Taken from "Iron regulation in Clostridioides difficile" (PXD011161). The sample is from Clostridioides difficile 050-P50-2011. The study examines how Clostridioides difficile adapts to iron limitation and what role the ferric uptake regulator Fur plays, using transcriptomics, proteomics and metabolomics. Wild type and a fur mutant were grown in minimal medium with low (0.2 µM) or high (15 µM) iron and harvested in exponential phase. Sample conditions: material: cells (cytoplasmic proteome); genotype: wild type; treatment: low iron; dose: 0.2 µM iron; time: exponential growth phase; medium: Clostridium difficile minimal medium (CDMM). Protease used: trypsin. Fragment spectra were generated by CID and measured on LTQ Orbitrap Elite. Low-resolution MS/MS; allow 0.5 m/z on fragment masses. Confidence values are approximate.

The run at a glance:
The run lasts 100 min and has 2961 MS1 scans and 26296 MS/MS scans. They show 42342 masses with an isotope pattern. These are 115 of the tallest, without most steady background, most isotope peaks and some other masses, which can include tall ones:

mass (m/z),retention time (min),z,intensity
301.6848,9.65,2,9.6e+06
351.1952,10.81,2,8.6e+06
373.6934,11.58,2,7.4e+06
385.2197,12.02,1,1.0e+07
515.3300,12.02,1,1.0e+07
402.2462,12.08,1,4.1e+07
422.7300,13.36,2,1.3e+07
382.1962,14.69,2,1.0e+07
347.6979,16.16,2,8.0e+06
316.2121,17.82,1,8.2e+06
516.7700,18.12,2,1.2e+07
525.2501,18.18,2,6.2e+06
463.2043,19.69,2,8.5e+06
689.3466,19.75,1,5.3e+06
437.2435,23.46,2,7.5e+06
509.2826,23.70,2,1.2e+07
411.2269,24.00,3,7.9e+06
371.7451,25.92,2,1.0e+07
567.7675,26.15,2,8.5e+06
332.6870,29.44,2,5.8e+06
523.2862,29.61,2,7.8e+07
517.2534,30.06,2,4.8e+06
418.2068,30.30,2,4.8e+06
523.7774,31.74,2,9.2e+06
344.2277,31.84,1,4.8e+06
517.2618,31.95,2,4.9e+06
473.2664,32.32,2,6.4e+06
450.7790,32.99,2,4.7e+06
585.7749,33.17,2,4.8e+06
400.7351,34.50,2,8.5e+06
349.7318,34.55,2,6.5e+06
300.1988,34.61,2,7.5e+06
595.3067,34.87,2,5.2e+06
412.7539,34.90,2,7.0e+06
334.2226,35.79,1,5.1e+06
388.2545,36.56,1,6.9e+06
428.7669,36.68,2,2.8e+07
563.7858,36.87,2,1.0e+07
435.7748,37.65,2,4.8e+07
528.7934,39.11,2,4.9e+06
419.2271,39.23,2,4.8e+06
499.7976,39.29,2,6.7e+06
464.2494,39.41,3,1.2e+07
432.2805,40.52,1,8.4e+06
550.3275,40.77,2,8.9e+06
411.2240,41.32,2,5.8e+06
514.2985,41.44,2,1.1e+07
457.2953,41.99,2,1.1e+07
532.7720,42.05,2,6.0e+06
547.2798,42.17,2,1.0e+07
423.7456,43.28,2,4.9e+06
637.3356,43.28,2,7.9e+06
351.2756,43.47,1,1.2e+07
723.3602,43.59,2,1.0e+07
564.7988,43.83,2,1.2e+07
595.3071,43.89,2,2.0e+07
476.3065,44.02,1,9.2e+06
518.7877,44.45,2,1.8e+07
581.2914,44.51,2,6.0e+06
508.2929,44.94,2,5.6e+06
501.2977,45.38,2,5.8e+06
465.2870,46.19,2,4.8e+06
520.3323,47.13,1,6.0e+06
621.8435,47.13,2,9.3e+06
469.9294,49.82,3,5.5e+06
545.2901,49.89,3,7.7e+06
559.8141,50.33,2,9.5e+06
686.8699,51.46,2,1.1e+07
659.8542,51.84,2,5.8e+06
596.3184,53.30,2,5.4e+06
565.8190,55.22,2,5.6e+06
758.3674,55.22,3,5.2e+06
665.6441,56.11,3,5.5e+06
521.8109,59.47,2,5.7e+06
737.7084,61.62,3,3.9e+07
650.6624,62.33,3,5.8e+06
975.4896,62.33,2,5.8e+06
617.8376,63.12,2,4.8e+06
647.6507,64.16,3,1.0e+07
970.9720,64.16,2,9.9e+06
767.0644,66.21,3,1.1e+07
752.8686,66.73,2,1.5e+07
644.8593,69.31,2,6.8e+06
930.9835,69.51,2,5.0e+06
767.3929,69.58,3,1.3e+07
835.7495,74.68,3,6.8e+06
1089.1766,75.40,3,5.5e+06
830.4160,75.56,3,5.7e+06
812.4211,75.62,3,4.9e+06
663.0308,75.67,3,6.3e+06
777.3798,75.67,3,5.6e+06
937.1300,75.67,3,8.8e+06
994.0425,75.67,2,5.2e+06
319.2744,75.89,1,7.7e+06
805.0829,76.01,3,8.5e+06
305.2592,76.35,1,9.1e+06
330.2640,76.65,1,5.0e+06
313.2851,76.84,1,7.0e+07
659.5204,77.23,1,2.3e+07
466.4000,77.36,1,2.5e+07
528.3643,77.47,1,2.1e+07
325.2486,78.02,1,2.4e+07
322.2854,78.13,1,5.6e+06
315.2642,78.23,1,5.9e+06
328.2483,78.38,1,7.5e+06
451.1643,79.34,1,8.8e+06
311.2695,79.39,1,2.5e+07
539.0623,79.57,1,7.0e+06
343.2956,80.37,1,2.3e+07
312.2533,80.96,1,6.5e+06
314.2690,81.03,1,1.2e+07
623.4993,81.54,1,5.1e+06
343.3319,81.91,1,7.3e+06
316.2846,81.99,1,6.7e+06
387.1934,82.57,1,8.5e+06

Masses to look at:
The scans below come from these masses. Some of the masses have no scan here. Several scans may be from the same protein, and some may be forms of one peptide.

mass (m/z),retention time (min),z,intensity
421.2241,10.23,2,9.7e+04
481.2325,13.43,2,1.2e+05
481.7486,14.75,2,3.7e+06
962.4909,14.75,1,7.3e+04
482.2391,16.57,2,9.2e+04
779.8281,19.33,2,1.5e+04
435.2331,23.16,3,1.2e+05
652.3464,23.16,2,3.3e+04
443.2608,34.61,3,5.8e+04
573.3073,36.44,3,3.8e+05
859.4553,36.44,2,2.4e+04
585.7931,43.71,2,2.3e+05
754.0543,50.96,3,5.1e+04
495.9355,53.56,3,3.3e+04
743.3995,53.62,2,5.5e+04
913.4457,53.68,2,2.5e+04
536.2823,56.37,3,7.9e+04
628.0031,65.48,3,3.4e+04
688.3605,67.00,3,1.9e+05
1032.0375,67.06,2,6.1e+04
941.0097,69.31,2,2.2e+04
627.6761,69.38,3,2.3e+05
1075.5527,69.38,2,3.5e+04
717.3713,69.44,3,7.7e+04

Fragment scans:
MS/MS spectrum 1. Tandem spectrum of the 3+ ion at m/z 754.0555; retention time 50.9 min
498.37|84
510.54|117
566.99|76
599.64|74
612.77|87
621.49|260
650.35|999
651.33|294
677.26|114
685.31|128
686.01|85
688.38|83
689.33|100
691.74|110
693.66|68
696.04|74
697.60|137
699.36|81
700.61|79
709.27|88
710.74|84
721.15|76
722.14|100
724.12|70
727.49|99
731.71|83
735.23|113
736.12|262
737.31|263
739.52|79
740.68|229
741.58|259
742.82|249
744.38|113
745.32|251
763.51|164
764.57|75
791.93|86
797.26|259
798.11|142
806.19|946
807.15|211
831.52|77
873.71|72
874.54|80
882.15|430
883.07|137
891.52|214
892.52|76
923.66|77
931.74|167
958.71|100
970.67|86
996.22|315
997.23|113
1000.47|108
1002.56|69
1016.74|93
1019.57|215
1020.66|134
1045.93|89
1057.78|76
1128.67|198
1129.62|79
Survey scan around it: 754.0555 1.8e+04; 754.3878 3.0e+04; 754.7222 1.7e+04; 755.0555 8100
Ranked matches:
- GIVEVTDKDGNIQQIPYENK (99%)
From: Calcium-binding adhesion protein (CD630_27970, Q183N3)
Assigned peaks:
m/z 498.37: b5
m/z 566.99: y9^2
m/z 621.49: b12^2 or y16^3
m/z 650.35: y5
m/z 651.33: y5 isotope
m/z 763.51: y6
m/z 764.57: y6 isotope
m/z 806.19: b15^2
m/z 831.52: y14^2
m/z 882.15: y15^2
m/z 891.52: y7
m/z 892.52: y7 isotope
m/z 931.74: y16^2
m/z 996.22: y17^2
m/z 1000.47: b18^2
m/z 1002.56: y8-NH3
m/z 1019.57: y8
m/z 1020.66: y8 isotope
m/z 1057.78: b19^2
m/z 1128.67: b11
m/z 1129.62: b11 isotope

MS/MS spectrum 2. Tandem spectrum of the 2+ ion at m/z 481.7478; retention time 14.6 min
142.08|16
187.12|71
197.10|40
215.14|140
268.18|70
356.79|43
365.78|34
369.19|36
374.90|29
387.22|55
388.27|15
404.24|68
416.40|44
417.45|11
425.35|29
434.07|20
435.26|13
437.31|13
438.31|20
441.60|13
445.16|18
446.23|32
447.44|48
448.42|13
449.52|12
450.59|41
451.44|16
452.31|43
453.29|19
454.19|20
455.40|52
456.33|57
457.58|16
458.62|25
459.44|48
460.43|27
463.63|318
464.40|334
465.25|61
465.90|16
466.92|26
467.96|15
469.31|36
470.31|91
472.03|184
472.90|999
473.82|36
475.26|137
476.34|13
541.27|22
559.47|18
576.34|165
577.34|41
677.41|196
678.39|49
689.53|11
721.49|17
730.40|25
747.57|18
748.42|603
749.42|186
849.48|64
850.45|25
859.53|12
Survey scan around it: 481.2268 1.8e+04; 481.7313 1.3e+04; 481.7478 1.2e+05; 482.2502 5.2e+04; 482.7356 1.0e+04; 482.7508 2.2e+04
Ranked matches:
- ITATTANDR (99%)
From: Calcium-binding adhesion protein (CD630_27970, Q183N3)
Assigned peaks:
m/z 187.12: a2
m/z 197.10: b2-H2O
m/z 215.14: b2
m/z 268.18: b3-H2O
m/z 369.19: b4-H2O
m/z 374.90: y7^2
m/z 404.24: y3
m/z 425.35: y8^2
m/z 470.31: b5-H2O
m/z 472.90: precursor-H2O^2
m/z 475.26: y4
m/z 476.34: y4 isotope
m/z 541.27: b6-H2O
m/z 576.34: y5
m/z 577.34: y5 isotope
m/z 677.41: y6
m/z 678.39: y6 isotope
m/z 730.40: y7-H2O
m/z 748.42: y7
m/z 749.42: y7 isotope
m/z 849.48: y8
m/z 850.45: y8 isotope

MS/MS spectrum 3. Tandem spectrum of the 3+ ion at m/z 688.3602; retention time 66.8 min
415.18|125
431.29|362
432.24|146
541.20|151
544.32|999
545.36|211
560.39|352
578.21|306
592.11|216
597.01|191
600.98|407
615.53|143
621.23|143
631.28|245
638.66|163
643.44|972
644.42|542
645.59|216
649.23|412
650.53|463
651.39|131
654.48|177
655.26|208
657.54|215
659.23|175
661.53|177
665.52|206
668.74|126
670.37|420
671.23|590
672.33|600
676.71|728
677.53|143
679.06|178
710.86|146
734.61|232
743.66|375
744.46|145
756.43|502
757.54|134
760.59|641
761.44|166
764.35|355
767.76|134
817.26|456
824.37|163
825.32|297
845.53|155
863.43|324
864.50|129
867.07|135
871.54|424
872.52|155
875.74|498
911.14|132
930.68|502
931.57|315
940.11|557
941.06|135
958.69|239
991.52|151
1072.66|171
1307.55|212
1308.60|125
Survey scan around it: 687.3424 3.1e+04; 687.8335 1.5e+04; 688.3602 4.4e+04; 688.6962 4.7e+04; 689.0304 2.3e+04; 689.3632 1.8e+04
Ranked matches:
- ALETYADVQNSDIVINLGK (99%)
From: Calcium-binding adhesion protein (CD630_27970, Q183N3)
Assigned peaks:
m/z 415.18: b4
m/z 431.29: y4
m/z 432.24: y4 isotope
m/z 544.32: y5
m/z 545.36: y5 isotope
m/z 578.21: b5
m/z 597.01: b11^2
m/z 600.98: y11^2
m/z 631.28: b6-H2O
m/z 643.44: y6
m/z 644.42: y6 isotope
m/z 649.23: b6
m/z 650.53: y12^2
m/z 654.48: b12^2
m/z 710.86: b13^2
m/z 743.66: y14^2
m/z 756.43: y7
m/z 757.54: y7 isotope
m/z 760.59: b14^2
m/z 764.35: b7
m/z 817.26: b15^2
m/z 863.43: b8
m/z 864.50: b8 isotope
m/z 871.54: y8
m/z 872.52: y8 isotope
m/z 875.74: y16^2
m/z 930.68: b17^2
m/z 940.11: y17^2
m/z 991.52: b9
m/z 1072.66: y10
m/z 1307.55: b12
m/z 1308.60: b12 isotope

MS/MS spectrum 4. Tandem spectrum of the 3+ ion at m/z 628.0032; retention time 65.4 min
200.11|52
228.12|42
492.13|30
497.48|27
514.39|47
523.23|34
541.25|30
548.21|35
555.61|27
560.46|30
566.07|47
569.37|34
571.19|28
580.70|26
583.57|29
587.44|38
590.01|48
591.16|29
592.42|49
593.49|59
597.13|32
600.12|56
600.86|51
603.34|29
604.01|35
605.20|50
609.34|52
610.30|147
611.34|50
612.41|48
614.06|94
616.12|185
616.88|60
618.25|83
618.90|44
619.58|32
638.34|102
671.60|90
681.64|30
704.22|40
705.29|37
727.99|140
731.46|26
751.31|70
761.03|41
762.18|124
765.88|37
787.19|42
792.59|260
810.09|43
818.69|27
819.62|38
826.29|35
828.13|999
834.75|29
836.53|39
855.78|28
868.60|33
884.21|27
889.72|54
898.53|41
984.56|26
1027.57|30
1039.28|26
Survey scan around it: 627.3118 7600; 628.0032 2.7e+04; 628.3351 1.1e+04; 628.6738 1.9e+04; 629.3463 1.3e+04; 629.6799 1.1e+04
Ranked matches:
- NLAEISKVEFLN[Deamidated]NVYK (70%)
- NLAEISKVEFLNN[Deamidated]VYK (25%)
From: Calcium-binding adhesion protein (CD630_27970, Q183N3)
Assigned peaks (best match):
m/z 200.11: a2
m/z 228.12: b2
m/z 514.39: y8^2
m/z 541.25: b5
m/z 610.30: b6-H2O
m/z 614.06: b11-H2O^2
m/z 638.34: y5
m/z 671.60: y11^2 or b12-H2O^2
m/z 727.99: y12^2
m/z 751.31: y6
m/z 792.59: y13^2
m/z 828.13: y14^2
m/z 868.60: b15^2
m/z 898.53: y7
m/z 984.56: b9
m/z 1027.57: y8

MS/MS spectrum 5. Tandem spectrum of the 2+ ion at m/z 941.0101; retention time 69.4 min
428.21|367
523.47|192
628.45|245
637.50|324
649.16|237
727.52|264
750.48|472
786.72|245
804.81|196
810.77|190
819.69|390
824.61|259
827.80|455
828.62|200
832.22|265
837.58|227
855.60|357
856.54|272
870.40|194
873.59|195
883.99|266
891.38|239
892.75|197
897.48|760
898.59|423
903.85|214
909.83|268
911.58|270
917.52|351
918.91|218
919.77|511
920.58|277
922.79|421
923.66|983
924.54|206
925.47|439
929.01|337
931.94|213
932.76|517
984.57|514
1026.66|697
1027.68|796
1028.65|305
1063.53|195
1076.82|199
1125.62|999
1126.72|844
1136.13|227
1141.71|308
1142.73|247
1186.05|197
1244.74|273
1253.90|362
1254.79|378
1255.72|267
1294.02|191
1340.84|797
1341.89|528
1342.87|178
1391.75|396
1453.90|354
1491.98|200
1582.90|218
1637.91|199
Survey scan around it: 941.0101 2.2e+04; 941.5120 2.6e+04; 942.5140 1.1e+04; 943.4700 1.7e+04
Ranked matches:
- NLAEISKVEFLNNVYK (99%)
From: Calcium-binding adhesion protein (CD630_27970, Q183N3)
Assigned peaks:
m/z 428.21: b4
m/z 523.47: y4 or b5-H2O
m/z 628.45: b6
m/z 637.50: y5
m/z 727.52: y12^2
m/z 750.48: y6
m/z 786.72: b14^2
m/z 827.80: y14^2
m/z 837.58: b8-H2O
m/z 855.60: b8
m/z 883.99: y15^2
m/z 897.48: y7
m/z 898.59: y7 isotope
m/z 931.94: precursor-H2O^2
m/z 984.57: b9
m/z 1026.66: y8
m/z 1125.62: y9
m/z 1126.72: y9 isotope
m/z 1244.74: b11
m/z 1253.90: y10
m/z 1340.84: y11
m/z 1341.89: y11 isotope
m/z 1453.90: y12
m/z 1582.90: y13

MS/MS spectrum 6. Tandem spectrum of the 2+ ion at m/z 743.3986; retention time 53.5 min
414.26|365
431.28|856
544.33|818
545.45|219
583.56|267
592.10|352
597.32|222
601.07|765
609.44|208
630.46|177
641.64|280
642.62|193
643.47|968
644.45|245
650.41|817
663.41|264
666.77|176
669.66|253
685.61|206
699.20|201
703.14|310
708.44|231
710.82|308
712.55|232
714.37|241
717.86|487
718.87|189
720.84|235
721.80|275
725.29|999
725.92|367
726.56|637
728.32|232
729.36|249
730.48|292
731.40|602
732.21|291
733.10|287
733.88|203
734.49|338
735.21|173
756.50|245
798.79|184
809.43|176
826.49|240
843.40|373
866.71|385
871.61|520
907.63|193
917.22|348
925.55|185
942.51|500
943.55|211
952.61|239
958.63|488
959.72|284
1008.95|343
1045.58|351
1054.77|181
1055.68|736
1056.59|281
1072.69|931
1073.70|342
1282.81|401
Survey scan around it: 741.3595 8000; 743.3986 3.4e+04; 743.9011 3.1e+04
Relative to scan 3, this peptide measures about 577.28 Da lighter. Shared peaks include scan 3's y4, y5, y6, y7, y8, y10, y11^2 and y12^2. Moved by the same mass: scan 3's b9 to 414.26 (b4 here), b12 to 730.48 (b7 here).
Ranked matches:
- ADVQNSDIVINLGK (99%)
From: Calcium-binding adhesion protein (CD630_27970, Q183N3)
Assigned peaks:
m/z 414.26: b4
m/z 431.28: y4
m/z 544.33: y5
m/z 545.45: y5 isotope
m/z 597.32: b6-H2O
m/z 601.07: y11^2
m/z 643.47: y6
m/z 644.45: y6 isotope
m/z 650.41: y12^2
m/z 730.48: b7
m/z 734.49: precursor-H2O^2
m/z 756.50: y7
m/z 826.49: b8-NH3
m/z 843.40: b8
m/z 871.61: y8
m/z 925.55: b9-NH3
m/z 942.51: b9
m/z 943.55: b9 isotope
m/z 958.63: y9
m/z 959.72: y9 isotope
m/z 1055.68: b10
m/z 1056.59: b10 isotope
m/z 1072.69: y10
m/z 1073.70: y10 isotope
m/z 1282.81: b12

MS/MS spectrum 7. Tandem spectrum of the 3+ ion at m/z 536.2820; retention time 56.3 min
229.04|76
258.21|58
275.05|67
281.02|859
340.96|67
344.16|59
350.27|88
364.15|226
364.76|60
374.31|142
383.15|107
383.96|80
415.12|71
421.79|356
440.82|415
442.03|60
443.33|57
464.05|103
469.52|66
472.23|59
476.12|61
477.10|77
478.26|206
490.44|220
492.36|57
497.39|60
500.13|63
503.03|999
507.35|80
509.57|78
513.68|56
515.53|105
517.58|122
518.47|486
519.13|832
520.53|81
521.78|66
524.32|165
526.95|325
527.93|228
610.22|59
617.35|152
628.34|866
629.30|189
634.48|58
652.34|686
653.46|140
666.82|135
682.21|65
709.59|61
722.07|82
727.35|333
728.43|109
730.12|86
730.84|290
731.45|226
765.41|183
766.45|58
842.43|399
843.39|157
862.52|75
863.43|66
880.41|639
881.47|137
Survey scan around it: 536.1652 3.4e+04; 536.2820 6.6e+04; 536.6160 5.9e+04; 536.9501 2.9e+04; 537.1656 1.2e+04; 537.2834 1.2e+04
Ranked matches:
- DGKVDIVDLDYVQK (99%)
From: Calcium-binding adhesion protein (CD630_27970, Q183N3)
Assigned peaks:
m/z 364.15: b7^2
m/z 374.31: y3
m/z 383.15: b4-NH3 or y6^2
m/z 421.79: b8^2
m/z 440.82: y7^2
m/z 478.26: b9^2
m/z 490.44: y8^2
m/z 526.95: b10-H2O^2
m/z 610.22: b6-H2O
m/z 617.35: b11^2
m/z 628.34: b6
m/z 629.30: b6 isotope
m/z 652.34: y5
m/z 653.46: y5 isotope
m/z 666.82: b12^2
m/z 722.07: b13-H2O^2
m/z 727.35: b7
m/z 728.43: b7 isotope
m/z 730.84: b13^2
m/z 765.41: y6
m/z 766.45: y6 isotope
m/z 842.43: b8
m/z 843.39: b8 isotope
m/z 880.41: y7
m/z 881.47: y7 isotope

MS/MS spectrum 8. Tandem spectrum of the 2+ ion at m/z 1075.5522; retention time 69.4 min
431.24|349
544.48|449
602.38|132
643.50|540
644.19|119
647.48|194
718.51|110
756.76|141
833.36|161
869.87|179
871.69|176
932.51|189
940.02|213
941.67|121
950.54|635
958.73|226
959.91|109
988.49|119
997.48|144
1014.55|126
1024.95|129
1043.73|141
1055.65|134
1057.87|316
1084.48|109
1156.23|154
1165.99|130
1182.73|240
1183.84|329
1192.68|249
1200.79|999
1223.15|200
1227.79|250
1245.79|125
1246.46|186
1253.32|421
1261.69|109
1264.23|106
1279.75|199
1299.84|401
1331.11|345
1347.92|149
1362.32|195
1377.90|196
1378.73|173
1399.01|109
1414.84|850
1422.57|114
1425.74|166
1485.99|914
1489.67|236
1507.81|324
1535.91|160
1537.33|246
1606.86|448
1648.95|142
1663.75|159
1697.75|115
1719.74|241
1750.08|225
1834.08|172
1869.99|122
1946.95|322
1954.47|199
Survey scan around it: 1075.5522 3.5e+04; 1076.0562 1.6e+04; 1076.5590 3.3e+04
Compared with scan 3, the neutral mass is about 87.03 Da heavier. Recurring here: that scan's y4, y5, y6, y8 and y17^2. Moved by the same mass: scan 3's b8 to 950.54 (b9 here).
Ranked matches:
- SALETYADVQNSDIVINLGK (99%)
From: Calcium-binding adhesion protein (CD630_27970, Q183N3)
Assigned peaks:
m/z 431.24: y4
m/z 544.48: y5
m/z 643.50: y6
m/z 647.48: b6-H2O
m/z 718.51: b7-H2O
m/z 871.69: y8
m/z 932.51: b9-H2O
m/z 940.02: y17^2
m/z 941.67: y9-NH3
m/z 950.54: b9
m/z 958.73: y9
m/z 959.91: y9 isotope
m/z 1055.65: y10-NH3
m/z 1182.73: y11-H2O
m/z 1192.68: b11
m/z 1200.79: y11
m/z 1261.69: b12-H2O
m/z 1279.75: b12
m/z 1299.84: y12
m/z 1414.84: y13
m/z 1485.99: y14
m/z 1507.81: b14
m/z 1606.86: b15
m/z 1648.95: y15
m/z 1750.08: y16
m/z 1834.08: b17
m/z 1946.95: b18

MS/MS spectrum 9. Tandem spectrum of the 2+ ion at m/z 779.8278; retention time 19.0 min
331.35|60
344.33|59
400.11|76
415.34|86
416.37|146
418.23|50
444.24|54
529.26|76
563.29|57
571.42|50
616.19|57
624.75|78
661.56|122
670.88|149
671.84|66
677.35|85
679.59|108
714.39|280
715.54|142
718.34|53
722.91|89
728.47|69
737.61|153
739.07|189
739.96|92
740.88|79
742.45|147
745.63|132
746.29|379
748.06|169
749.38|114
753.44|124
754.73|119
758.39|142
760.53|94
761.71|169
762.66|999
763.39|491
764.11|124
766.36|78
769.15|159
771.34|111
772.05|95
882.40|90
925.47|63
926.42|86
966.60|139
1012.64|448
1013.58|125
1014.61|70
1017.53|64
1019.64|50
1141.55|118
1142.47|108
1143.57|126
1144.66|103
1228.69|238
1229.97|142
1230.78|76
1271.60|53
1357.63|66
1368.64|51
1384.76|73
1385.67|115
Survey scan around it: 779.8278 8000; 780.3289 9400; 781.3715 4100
Ranked matches:
- NSESESM[Oxidation]TNM[Oxidation]QLR (99%)
From: Calcium-binding adhesion protein (CD630_27970, Q183N3)
Assigned peaks:
m/z 331.35: b3
m/z 400.11: b4-H2O
m/z 416.37: y3
m/z 418.23: b4
m/z 529.26: b5-H2O
m/z 563.29: y4
m/z 571.42: y9^2
m/z 616.19: b6-H2O
m/z 677.35: y5
m/z 679.59: y11^2
m/z 722.91: y12^2
m/z 753.44: a7
m/z 760.53: y6-H2O
m/z 763.39: b7-H2O
m/z 882.40: b8
m/z 925.47: y7
m/z 1012.64: y8
m/z 1013.58: y8 isotope
m/z 1141.55: y9
m/z 1143.57: b10
m/z 1144.66: b10 isotope
m/z 1228.69: y10
m/z 1271.60: b11
m/z 1357.63: y11
m/z 1384.76: b12

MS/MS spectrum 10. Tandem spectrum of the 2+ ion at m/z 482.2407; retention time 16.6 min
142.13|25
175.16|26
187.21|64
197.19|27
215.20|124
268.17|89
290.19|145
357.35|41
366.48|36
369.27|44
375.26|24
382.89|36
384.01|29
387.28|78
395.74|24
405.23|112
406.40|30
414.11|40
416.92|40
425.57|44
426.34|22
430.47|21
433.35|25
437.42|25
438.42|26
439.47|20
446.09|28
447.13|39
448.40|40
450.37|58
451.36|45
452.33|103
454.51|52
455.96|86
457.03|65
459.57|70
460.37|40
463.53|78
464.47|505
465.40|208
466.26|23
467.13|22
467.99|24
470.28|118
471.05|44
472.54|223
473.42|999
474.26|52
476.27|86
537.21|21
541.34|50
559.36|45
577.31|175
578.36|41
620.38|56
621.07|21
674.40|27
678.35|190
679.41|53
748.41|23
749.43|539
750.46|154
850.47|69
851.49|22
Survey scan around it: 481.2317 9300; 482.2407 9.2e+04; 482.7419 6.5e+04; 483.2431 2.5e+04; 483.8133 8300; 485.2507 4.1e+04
Ranked matches:
- ITATTAN[Deamidated]DR (99%)
From: Calcium-binding adhesion protein (CD630_27970, Q183N3)
Assigned peaks:
m/z 175.16: y1
m/z 187.21: a2
m/z 197.19: b2-H2O
m/z 215.20: b2
m/z 268.17: b3-H2O
m/z 290.19: y2
m/z 369.27: b4-H2O
m/z 405.23: y3
m/z 406.40: y3 isotope
m/z 470.28: b5-H2O
m/z 473.42: precursor-H2O^2
m/z 476.27: y4
m/z 541.34: b6-H2O
m/z 577.31: y5
m/z 578.36: y5 isotope
m/z 674.40: b7
m/z 678.35: y6
m/z 679.41: y6 isotope
m/z 749.43: y7
m/z 750.46: y7 isotope
m/z 850.47: y8
m/z 851.49: y8 isotope

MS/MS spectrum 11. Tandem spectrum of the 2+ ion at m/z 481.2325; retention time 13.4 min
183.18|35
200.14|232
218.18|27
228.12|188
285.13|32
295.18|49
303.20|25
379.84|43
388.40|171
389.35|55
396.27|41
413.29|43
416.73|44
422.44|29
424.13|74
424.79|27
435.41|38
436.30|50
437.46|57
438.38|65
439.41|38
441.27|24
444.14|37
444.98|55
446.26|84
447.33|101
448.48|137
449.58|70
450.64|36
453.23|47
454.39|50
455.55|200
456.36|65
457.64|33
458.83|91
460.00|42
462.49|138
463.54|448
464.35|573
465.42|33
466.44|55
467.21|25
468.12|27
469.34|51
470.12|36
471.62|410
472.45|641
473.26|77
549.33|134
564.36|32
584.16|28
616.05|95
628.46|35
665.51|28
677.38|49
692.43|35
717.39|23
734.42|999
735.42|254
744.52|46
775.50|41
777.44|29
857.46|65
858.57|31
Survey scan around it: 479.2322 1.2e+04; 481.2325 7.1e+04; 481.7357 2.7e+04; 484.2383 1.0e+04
Ranked matches:
- NLGQSEDAK (99%)
From: Calcium-binding adhesion protein (CD630_27970, Q183N3)
Assigned peaks:
m/z 200.14: a2 or y2-H2O
m/z 218.18: y2
m/z 228.12: b2
m/z 285.13: b3
m/z 396.27: b4-NH3
m/z 413.29: b4
m/z 462.49: y4
m/z 472.45: precursor-H2O^2
m/z 549.33: y5
m/z 677.38: y6
m/z 717.39: y7-NH3
m/z 734.42: y7
m/z 735.42: y7 isotope
m/z 744.52: b7

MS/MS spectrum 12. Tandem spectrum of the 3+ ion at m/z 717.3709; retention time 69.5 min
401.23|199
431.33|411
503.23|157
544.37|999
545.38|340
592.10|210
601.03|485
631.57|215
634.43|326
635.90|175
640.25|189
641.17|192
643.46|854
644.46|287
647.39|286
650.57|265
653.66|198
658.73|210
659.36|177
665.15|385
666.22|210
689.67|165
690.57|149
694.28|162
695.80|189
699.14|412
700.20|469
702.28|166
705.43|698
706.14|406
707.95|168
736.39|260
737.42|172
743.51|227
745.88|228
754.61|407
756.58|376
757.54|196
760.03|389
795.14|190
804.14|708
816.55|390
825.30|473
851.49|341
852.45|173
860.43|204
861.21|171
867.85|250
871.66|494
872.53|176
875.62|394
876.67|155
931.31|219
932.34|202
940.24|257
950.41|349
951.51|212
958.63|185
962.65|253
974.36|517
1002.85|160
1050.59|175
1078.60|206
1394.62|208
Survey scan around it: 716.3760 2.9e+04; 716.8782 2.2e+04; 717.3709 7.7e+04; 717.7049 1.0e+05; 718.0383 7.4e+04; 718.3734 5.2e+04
The same neutral mass as scan 8, at another charge and at about the same time. Shared peaks include scan 8's b9, y4, y5, y6, y8, y9 and y17^2.
Ranked matches:
- SALETYADVQNSDIVINLGK (99%)
From: Calcium-binding adhesion protein (CD630_27970, Q183N3)
Assigned peaks:
m/z 401.23: b4
m/z 431.33: y4
m/z 544.37: y5
m/z 545.38: y5 isotope
m/z 601.03: y11^2
m/z 631.57: b12-H2O^2
m/z 640.25: b12^2
m/z 643.46: y6
m/z 644.46: y6 isotope
m/z 647.39: b6-H2O
m/z 650.57: y12^2
m/z 707.95: y13^2
m/z 736.39: b7
m/z 743.51: y14^2
m/z 754.61: b14^2
m/z 756.58: y7
m/z 757.54: y7 isotope
m/z 795.14: b15-H2O^2
m/z 804.14: b15^2
m/z 825.30: y15^2
m/z 851.49: b8 or b16-H2O^2
m/z 860.43: b16^2
m/z 871.66: y8
m/z 872.53: y8 isotope
m/z 875.62: y16^2
m/z 940.24: y17^2
m/z 950.41: b9
m/z 951.51: b9 isotope
m/z 958.63: y9
m/z 974.36: b18^2
m/z 1002.85: b19^2
m/z 1078.60: b10
m/z 1394.62: b13

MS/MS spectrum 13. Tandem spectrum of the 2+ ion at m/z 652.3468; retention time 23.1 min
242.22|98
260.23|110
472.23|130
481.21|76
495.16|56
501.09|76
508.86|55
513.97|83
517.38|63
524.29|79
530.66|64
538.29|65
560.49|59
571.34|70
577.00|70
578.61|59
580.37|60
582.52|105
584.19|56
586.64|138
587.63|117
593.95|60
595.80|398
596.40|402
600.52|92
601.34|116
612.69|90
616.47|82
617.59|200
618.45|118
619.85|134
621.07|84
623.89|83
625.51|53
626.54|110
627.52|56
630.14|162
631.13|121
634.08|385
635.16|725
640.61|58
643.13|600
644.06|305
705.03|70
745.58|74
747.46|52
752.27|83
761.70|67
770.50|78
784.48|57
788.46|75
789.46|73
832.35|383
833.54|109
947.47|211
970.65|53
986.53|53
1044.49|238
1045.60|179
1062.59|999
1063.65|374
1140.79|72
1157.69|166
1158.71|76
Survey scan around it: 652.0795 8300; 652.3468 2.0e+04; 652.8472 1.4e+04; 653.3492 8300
Ranked matches:
- LKDDSNNSGIIK (99%)
From: Calcium-binding adhesion protein (CD630_27970, Q183N3)
Assigned peaks:
m/z 242.22: b2
m/z 260.23: y2
m/z 472.23: b4
m/z 517.38: y5
m/z 595.80: y11^2
m/z 643.13: precursor-H2O^2
m/z 745.58: y7
m/z 832.35: y8
m/z 833.54: y8 isotope
m/z 947.47: y9
m/z 1044.49: b10
m/z 1045.60: b10 isotope
m/z 1062.59: y10
m/z 1063.65: y10 isotope
m/z 1157.69: b11
m/z 1158.71: b11 isotope

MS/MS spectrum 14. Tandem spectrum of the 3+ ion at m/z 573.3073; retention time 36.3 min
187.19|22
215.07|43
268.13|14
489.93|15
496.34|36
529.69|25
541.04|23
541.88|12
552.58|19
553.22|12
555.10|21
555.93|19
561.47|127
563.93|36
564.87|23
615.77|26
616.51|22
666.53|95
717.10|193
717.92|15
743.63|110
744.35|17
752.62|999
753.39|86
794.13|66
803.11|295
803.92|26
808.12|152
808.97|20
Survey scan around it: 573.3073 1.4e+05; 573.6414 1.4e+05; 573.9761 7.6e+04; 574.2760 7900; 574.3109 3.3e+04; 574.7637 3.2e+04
Relative to scan 2, this peptide measures about 755.42 Da heavier. Recurring here: that scan's b2. Shifted by that mass, divided by the ion's charge: that scan's y7^2 to 752.62 (y14^2 here), y8^2 to 803.11 (y15^2 here).
Ranked matches:
- ITATTANDRNLAEISK (90%)
From: Calcium-binding adhesion protein (CD630_27970, Q183N3)
Assigned peaks:
m/z 187.19: a2
m/z 215.07: b2
m/z 615.77: y11^2
m/z 666.53: y12^2
m/z 717.10: y13^2
m/z 752.62: y14^2
m/z 794.13: y15-H2O^2
m/z 803.11: y15^2

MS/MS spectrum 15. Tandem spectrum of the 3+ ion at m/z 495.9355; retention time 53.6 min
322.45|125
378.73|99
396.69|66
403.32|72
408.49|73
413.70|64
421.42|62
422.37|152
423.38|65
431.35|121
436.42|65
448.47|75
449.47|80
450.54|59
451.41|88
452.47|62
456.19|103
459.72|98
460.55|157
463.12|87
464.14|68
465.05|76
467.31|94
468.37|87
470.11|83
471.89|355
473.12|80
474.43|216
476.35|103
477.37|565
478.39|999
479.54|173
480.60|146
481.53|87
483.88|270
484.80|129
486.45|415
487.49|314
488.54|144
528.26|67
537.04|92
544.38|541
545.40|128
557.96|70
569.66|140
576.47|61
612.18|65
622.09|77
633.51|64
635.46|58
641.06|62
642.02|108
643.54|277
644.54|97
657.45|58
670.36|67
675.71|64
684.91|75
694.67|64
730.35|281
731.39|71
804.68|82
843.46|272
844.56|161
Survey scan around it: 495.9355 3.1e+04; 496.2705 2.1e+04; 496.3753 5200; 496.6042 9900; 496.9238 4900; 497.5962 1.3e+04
Same neutral mass as scan 6, at another charge and at about the same time. The peaks in common include scan 6's b7, b8, y4, y5 and y6.
Ranked matches:
- ADVQNSDIVINLGK (99%)
From: Calcium-binding adhesion protein (CD630_27970, Q183N3)
Assigned peaks:
m/z 322.45: y6^2
m/z 378.73: y7^2
m/z 422.37: b8^2
m/z 431.35: y4
m/z 436.42: y8^2
m/z 471.89: b9^2
m/z 528.26: b5
m/z 537.04: y10^2
m/z 544.38: y5
m/z 545.40: y5 isotope
m/z 643.54: y6
m/z 644.54: y6 isotope
m/z 730.35: b7
m/z 731.39: b7 isotope
m/z 843.46: b8
m/z 844.56: b8 isotope

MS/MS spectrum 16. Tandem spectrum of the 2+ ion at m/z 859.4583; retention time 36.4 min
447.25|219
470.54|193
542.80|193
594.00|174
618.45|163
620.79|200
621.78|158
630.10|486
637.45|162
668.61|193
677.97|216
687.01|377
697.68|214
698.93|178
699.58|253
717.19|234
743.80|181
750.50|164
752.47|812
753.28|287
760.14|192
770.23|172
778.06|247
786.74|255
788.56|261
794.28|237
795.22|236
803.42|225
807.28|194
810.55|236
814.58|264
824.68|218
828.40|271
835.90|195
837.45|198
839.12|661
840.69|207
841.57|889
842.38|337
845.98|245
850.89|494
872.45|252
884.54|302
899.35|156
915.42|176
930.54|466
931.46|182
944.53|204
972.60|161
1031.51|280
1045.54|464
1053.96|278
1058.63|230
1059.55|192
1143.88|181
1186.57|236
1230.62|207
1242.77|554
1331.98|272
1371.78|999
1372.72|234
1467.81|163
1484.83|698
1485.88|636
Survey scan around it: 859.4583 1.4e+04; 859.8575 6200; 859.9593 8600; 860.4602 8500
Relative to scan 2, this peptide measures about 755.42 Da heavier. Shifted by that mass, divided by the ion's charge: that scan's y4 to 1230.62 (y11 here), y5 to 1331.98 (y12 here), y7^2 to 752.47 (y14^2 here).
Ranked matches:
- ITATTANDRNLAEISK (99%)
From: Calcium-binding adhesion protein (CD630_27970, Q183N3)
Assigned peaks:
m/z 717.19: y13^2
m/z 752.47: y14^2
m/z 788.56: b8
m/z 850.89: precursor-H2O^2
m/z 930.54: y8
m/z 931.46: y8 isotope
m/z 944.53: b9
m/z 1045.54: y9
m/z 1058.63: b10
m/z 1059.55: b10 isotope
m/z 1230.62: y11
m/z 1242.77: b12
m/z 1331.98: y12
m/z 1371.78: b13
m/z 1372.72: b13 isotope
m/z 1467.81: b14-NH3
m/z 1484.83: b14
m/z 1485.88: b14 isotope

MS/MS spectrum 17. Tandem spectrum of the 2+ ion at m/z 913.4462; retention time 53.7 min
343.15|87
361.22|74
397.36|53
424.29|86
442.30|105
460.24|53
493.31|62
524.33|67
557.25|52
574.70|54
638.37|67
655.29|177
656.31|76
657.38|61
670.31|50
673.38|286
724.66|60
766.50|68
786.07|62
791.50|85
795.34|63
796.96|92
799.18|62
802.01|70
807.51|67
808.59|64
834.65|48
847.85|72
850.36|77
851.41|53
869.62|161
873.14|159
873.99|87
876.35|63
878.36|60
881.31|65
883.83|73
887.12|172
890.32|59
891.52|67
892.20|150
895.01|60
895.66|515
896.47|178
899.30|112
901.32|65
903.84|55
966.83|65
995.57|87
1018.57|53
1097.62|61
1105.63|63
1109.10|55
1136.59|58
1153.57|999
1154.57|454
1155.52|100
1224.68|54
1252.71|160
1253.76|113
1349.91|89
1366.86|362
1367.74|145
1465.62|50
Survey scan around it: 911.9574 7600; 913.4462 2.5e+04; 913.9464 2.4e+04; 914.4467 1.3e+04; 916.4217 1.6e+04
Ranked matches:
- DSGTVNVGTDNIEYTIK (99%)
From: Calcium-binding adhesion protein (CD630_27970, Q183N3)
Assigned peaks:
m/z 343.15: b4-H2O
m/z 442.30: b5-H2O
m/z 460.24: b5
m/z 524.33: y4
m/z 557.25: b6-NH3
m/z 655.29: b7-H2O
m/z 673.38: b7
m/z 766.50: y6
m/z 995.57: y8
m/z 1136.59: y10-NH3
m/z 1153.57: y10
m/z 1154.57: y10 isotope
m/z 1252.71: y11
m/z 1253.76: y11 isotope
m/z 1366.86: y12
m/z 1367.74: y12 isotope
m/z 1465.62: b14

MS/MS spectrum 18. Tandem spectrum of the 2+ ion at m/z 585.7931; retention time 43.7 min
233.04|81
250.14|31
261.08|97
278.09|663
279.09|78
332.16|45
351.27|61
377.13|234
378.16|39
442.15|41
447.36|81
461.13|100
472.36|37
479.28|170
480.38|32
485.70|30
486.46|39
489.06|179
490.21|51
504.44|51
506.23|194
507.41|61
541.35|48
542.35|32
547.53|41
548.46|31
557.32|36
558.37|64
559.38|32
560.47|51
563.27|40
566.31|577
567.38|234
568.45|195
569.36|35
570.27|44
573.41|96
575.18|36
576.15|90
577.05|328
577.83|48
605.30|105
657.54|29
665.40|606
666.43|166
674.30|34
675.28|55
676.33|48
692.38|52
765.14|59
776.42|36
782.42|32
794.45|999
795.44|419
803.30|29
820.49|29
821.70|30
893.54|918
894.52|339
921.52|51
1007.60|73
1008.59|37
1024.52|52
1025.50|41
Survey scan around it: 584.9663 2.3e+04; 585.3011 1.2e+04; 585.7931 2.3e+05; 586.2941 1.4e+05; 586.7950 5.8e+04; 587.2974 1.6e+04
Ranked matches:
- YNVEVSGAGFK (99%)
From: Calcium-binding adhesion protein (CD630_27970, Q183N3)
Assigned peaks:
m/z 250.14: a2
m/z 261.08: b2-NH3
m/z 278.09: b2
m/z 351.27: y3
m/z 377.13: b3
m/z 378.16: b3 isotope
m/z 447.36: y9^2
m/z 479.28: y5
m/z 480.38: y5 isotope
m/z 506.23: b4
m/z 507.41: b4 isotope
m/z 566.31: y6
m/z 567.38: y6 isotope
m/z 577.05: precursor-H2O^2
m/z 605.30: b5
m/z 665.40: y7
m/z 666.43: y7 isotope
m/z 674.30: b6-H2O
m/z 675.28: b6-NH3
m/z 692.38: b6
m/z 776.42: y8-H2O
m/z 794.45: y8
m/z 795.44: y8 isotope
m/z 803.30: b8-NH3
m/z 820.49: b8
m/z 893.54: y9
m/z 894.52: y9 isotope
m/z 1024.52: b10
m/z 1025.50: b10 isotope

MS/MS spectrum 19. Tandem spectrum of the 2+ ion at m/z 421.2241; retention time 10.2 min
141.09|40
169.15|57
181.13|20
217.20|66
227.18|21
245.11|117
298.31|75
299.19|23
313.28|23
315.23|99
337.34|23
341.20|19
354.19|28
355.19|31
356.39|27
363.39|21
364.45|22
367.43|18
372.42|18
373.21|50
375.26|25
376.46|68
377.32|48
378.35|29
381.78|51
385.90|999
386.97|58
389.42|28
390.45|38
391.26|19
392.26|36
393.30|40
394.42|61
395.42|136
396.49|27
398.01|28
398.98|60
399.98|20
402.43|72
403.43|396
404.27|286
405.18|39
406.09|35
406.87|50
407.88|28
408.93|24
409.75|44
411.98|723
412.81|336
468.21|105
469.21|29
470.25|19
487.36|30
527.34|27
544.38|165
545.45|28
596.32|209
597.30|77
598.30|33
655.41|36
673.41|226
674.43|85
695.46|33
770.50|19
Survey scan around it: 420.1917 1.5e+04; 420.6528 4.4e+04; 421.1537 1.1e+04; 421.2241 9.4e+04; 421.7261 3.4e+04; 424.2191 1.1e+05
Ranked matches:
- APEGTAPAK (99%)
From: Calcium-binding adhesion protein (CD630_27970, Q183N3)
Assigned peaks:
m/z 141.09: a2
m/z 169.15: b2
m/z 315.23: y3
m/z 355.19: b4
m/z 385.90: y8^2
m/z 411.98: precursor-H2O^2
m/z 487.36: y5
m/z 544.38: y6
m/z 545.45: y6 isotope
m/z 596.32: a7
m/z 655.41: y7-H2O
m/z 673.41: y7
m/z 674.43: y7 isotope
m/z 695.46: b8

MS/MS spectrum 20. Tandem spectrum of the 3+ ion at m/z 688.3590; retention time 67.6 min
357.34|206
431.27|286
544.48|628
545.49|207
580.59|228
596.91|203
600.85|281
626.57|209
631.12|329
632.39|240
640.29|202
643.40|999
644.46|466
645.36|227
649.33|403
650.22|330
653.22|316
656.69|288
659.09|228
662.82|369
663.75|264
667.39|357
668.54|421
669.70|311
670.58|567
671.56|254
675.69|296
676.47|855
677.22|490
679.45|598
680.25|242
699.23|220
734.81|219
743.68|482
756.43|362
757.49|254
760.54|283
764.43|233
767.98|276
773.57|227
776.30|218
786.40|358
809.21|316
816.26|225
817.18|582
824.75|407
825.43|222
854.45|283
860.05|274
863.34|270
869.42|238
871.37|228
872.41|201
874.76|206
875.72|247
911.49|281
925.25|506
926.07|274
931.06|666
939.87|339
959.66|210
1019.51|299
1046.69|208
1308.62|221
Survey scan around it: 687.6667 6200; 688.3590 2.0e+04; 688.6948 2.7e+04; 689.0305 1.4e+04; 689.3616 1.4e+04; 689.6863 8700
The same precursor as scan 3. Recurring here: that scan's y5, y6, y7, y8, y11^2, y14^2, y16^2 and y17^2.
Ranked matches:
- ALETYADVQNSDIVINLGK (99%)
From: Calcium-binding adhesion protein (CD630_27970, Q183N3)
Assigned peaks:
m/z 431.27: y4
m/z 544.48: y5
m/z 545.49: y5 isotope
m/z 596.91: b11^2
m/z 600.85: y11^2
m/z 643.40: y6
m/z 644.46: y6 isotope
m/z 649.33: b6
m/z 743.68: y14^2
m/z 756.43: y7
m/z 760.54: b14^2
m/z 764.43: b7
m/z 817.18: b15^2
m/z 824.75: y15^2
m/z 854.45: y8-NH3
m/z 863.34: b8
m/z 871.37: y8
m/z 875.72: y16^2
m/z 939.87: y17^2

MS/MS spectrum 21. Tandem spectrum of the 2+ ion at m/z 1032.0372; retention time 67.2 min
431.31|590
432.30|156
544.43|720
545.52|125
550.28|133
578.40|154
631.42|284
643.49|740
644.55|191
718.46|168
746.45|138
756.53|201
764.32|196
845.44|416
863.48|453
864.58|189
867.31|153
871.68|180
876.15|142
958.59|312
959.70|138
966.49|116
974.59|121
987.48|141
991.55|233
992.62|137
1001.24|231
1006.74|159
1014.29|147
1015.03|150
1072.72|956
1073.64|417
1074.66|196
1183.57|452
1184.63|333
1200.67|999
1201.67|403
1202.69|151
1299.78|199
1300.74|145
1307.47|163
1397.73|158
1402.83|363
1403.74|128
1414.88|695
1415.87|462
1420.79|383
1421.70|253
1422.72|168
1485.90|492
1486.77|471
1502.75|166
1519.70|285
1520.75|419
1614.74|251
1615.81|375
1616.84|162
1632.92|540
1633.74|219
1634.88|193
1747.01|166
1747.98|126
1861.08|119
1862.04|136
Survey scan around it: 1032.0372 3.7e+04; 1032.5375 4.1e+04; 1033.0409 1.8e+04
The same neutral mass as scan 3, in a different charge state and at about the same time. The peaks in common include scan 3's b8, b9, y4, y5, y6, y7, y8 and y10.
Ranked matches:
- ALETYADVQNSDIVINLGK (99%)
From: Calcium-binding adhesion protein (CD630_27970, Q183N3)
Assigned peaks:
m/z 431.31: y4
m/z 432.30: y4 isotope
m/z 544.43: y5
m/z 545.52: y5 isotope
m/z 550.28: a5
m/z 578.40: b5
m/z 631.42: b6-H2O
m/z 643.49: y6
m/z 644.55: y6 isotope
m/z 746.45: b7-H2O
m/z 756.53: y7
m/z 764.32: b7
m/z 845.44: b8-H2O
m/z 863.48: b8
m/z 864.58: b8 isotope
m/z 871.68: y8
m/z 958.59: y9
m/z 959.70: y9 isotope
m/z 974.59: b9-NH3
m/z 991.55: b9
m/z 992.62: b9 isotope
m/z 1072.72: y10
m/z 1073.64: y10 isotope
m/z 1200.67: y11
m/z 1201.67: y11 isotope
m/z 1299.78: y12
m/z 1300.74: y12 isotope
m/z 1397.73: y13-NH3
m/z 1414.88: y13
m/z 1415.87: y13 isotope
m/z 1420.79: b13
m/z 1421.70: b13 isotope
m/z 1485.90: y14
m/z 1486.77: y14 isotope
m/z 1502.75: b14-NH3
m/z 1519.70: b14
m/z 1632.92: b15
m/z 1633.74: b15 isotope
m/z 1747.01: b16
m/z 1747.98: b16 isotope
m/z 1861.08: y17-H2O

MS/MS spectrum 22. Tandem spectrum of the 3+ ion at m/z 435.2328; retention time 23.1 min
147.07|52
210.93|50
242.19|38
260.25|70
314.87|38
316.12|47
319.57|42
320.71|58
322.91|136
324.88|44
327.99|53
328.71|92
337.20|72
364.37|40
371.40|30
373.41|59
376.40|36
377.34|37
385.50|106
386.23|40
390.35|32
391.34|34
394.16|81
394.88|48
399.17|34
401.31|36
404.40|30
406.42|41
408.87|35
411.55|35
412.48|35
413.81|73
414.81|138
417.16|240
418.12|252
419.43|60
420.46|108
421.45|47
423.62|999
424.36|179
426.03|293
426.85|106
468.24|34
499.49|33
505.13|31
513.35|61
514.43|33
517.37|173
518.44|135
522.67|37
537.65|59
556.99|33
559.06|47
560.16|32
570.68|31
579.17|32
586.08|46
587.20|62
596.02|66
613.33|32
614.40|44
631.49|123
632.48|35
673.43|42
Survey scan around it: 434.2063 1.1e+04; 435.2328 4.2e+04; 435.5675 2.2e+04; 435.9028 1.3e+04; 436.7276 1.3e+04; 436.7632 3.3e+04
Ranked matches:
- LKDDSNNSGIIK (99%)
From: Calcium-binding adhesion protein (CD630_27970, Q183N3)
Assigned peaks:
m/z 260.25: y2
m/z 385.50: b7-H2O^2
m/z 394.16: b7^2
m/z 417.16: y8^2
m/z 517.37: y5
m/z 631.49: y6
m/z 632.48: y6 isotope
m/z 673.43: b6

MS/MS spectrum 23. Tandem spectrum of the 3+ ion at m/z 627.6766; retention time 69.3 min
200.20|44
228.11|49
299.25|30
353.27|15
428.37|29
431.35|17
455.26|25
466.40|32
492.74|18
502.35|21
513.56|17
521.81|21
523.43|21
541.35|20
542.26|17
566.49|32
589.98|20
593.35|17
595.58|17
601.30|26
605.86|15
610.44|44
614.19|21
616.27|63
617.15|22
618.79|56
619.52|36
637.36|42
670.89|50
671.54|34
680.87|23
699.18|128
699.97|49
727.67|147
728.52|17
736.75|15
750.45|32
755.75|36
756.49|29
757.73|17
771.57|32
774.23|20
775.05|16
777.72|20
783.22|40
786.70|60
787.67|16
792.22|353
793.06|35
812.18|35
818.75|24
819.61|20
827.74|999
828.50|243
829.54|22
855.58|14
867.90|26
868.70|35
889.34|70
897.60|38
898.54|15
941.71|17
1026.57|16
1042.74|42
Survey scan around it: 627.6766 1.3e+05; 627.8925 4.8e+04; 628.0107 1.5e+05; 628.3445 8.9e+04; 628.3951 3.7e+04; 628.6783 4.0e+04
The same neutral mass as scan 5, at another charge and at about the same time. Shared peaks include that scan's b14^2, y5, y6, y7, y8, y12^2 and y14^2.
Ranked matches:
- NLAEISKVEFLNNVYK (99%)
From: Calcium-binding adhesion protein (CD630_27970, Q183N3)
Assigned peaks:
m/z 200.20: a2
m/z 228.11: b2
m/z 299.25: b3
m/z 541.35: b5
m/z 566.49: b10^2
m/z 610.44: b6-H2O
m/z 637.36: y5
m/z 727.67: y12^2
m/z 750.45: y6
m/z 756.49: b7
m/z 786.70: b14^2
m/z 792.22: y13^2
m/z 827.74: y14^2
m/z 897.60: y7
m/z 898.54: y7 isotope
m/z 1026.57: y8

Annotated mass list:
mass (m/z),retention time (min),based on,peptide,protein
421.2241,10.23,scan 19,APEGTAPAK,Calcium-binding adhesion protein (Q183N3)
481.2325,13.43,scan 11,NLGQSEDAK,Calcium-binding adhesion protein (Q183N3)
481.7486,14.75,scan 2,ITATTANDR,Calcium-binding adhesion protein (Q183N3)
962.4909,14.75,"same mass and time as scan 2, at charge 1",ITATTANDR,Calcium-binding adhesion protein (Q183N3)
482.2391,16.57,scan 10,ITATTAN[Deamidated]DR,Calcium-binding adhesion protein (Q183N3)
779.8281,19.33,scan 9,NSESESM[Oxidation]TNM[Oxidation]QLR,Calcium-binding adhesion protein (Q183N3)
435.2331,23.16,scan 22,LKDDSNNSGIIK,Calcium-binding adhesion protein (Q183N3)
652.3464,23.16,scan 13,LKDDSNNSGIIK,Calcium-binding adhesion protein (Q183N3)
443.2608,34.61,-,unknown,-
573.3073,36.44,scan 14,ITATTANDRNLAEISK,Calcium-binding adhesion protein (Q183N3)
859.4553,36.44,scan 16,ITATTANDRNLAEISK,Calcium-binding adhesion protein (Q183N3)
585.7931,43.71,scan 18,YNVEVSGAGFK,Calcium-binding adhesion protein (Q183N3)
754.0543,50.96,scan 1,GIVEVTDKDGNIQQIPYENK,Calcium-binding adhesion protein (Q183N3)
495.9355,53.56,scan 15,ADVQNSDIVINLGK,Calcium-binding adhesion protein (Q183N3)
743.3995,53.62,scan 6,ADVQNSDIVINLGK,Calcium-binding adhesion protein (Q183N3)
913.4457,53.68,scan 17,DSGTVNVGTDNIEYTIK,Calcium-binding adhesion protein (Q183N3)
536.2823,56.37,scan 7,DGKVDIVDLDYVQK,Calcium-binding adhesion protein (Q183N3)
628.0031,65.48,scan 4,NLAEISKVEFLN[Deamidated]NVYK (site uncertain),Calcium-binding adhesion protein (Q183N3)
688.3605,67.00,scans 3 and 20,ALETYADVQNSDIVINLGK,Calcium-binding adhesion protein (Q183N3)
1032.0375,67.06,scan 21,ALETYADVQNSDIVINLGK,Calcium-binding adhesion protein (Q183N3)
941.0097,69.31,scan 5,NLAEISKVEFLNNVYK,Calcium-binding adhesion protein (Q183N3)
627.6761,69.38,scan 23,NLAEISKVEFLNNVYK,Calcium-binding adhesion protein (Q183N3)
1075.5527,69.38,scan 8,SALETYADVQNSDIVINLGK,Calcium-binding adhesion protein (Q183N3)
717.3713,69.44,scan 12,SALETYADVQNSDIVINLGK,Calcium-binding adhesion protein (Q183N3)

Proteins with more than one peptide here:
- Scans 1, 2, 3, 4, 5, 6, 7, 8, 9, 10, 11, 12, 13, 14, 15, 16, 17, 18, 19, 20, 21, 22 and 23: 14 peptides of Calcium-binding adhesion protein (CD630_27970, Q183N3). These scans cover residues 57-81, 86-102, 133-143, 214-236, 312-340, 447-466 and 477-501 of its 1987 residues.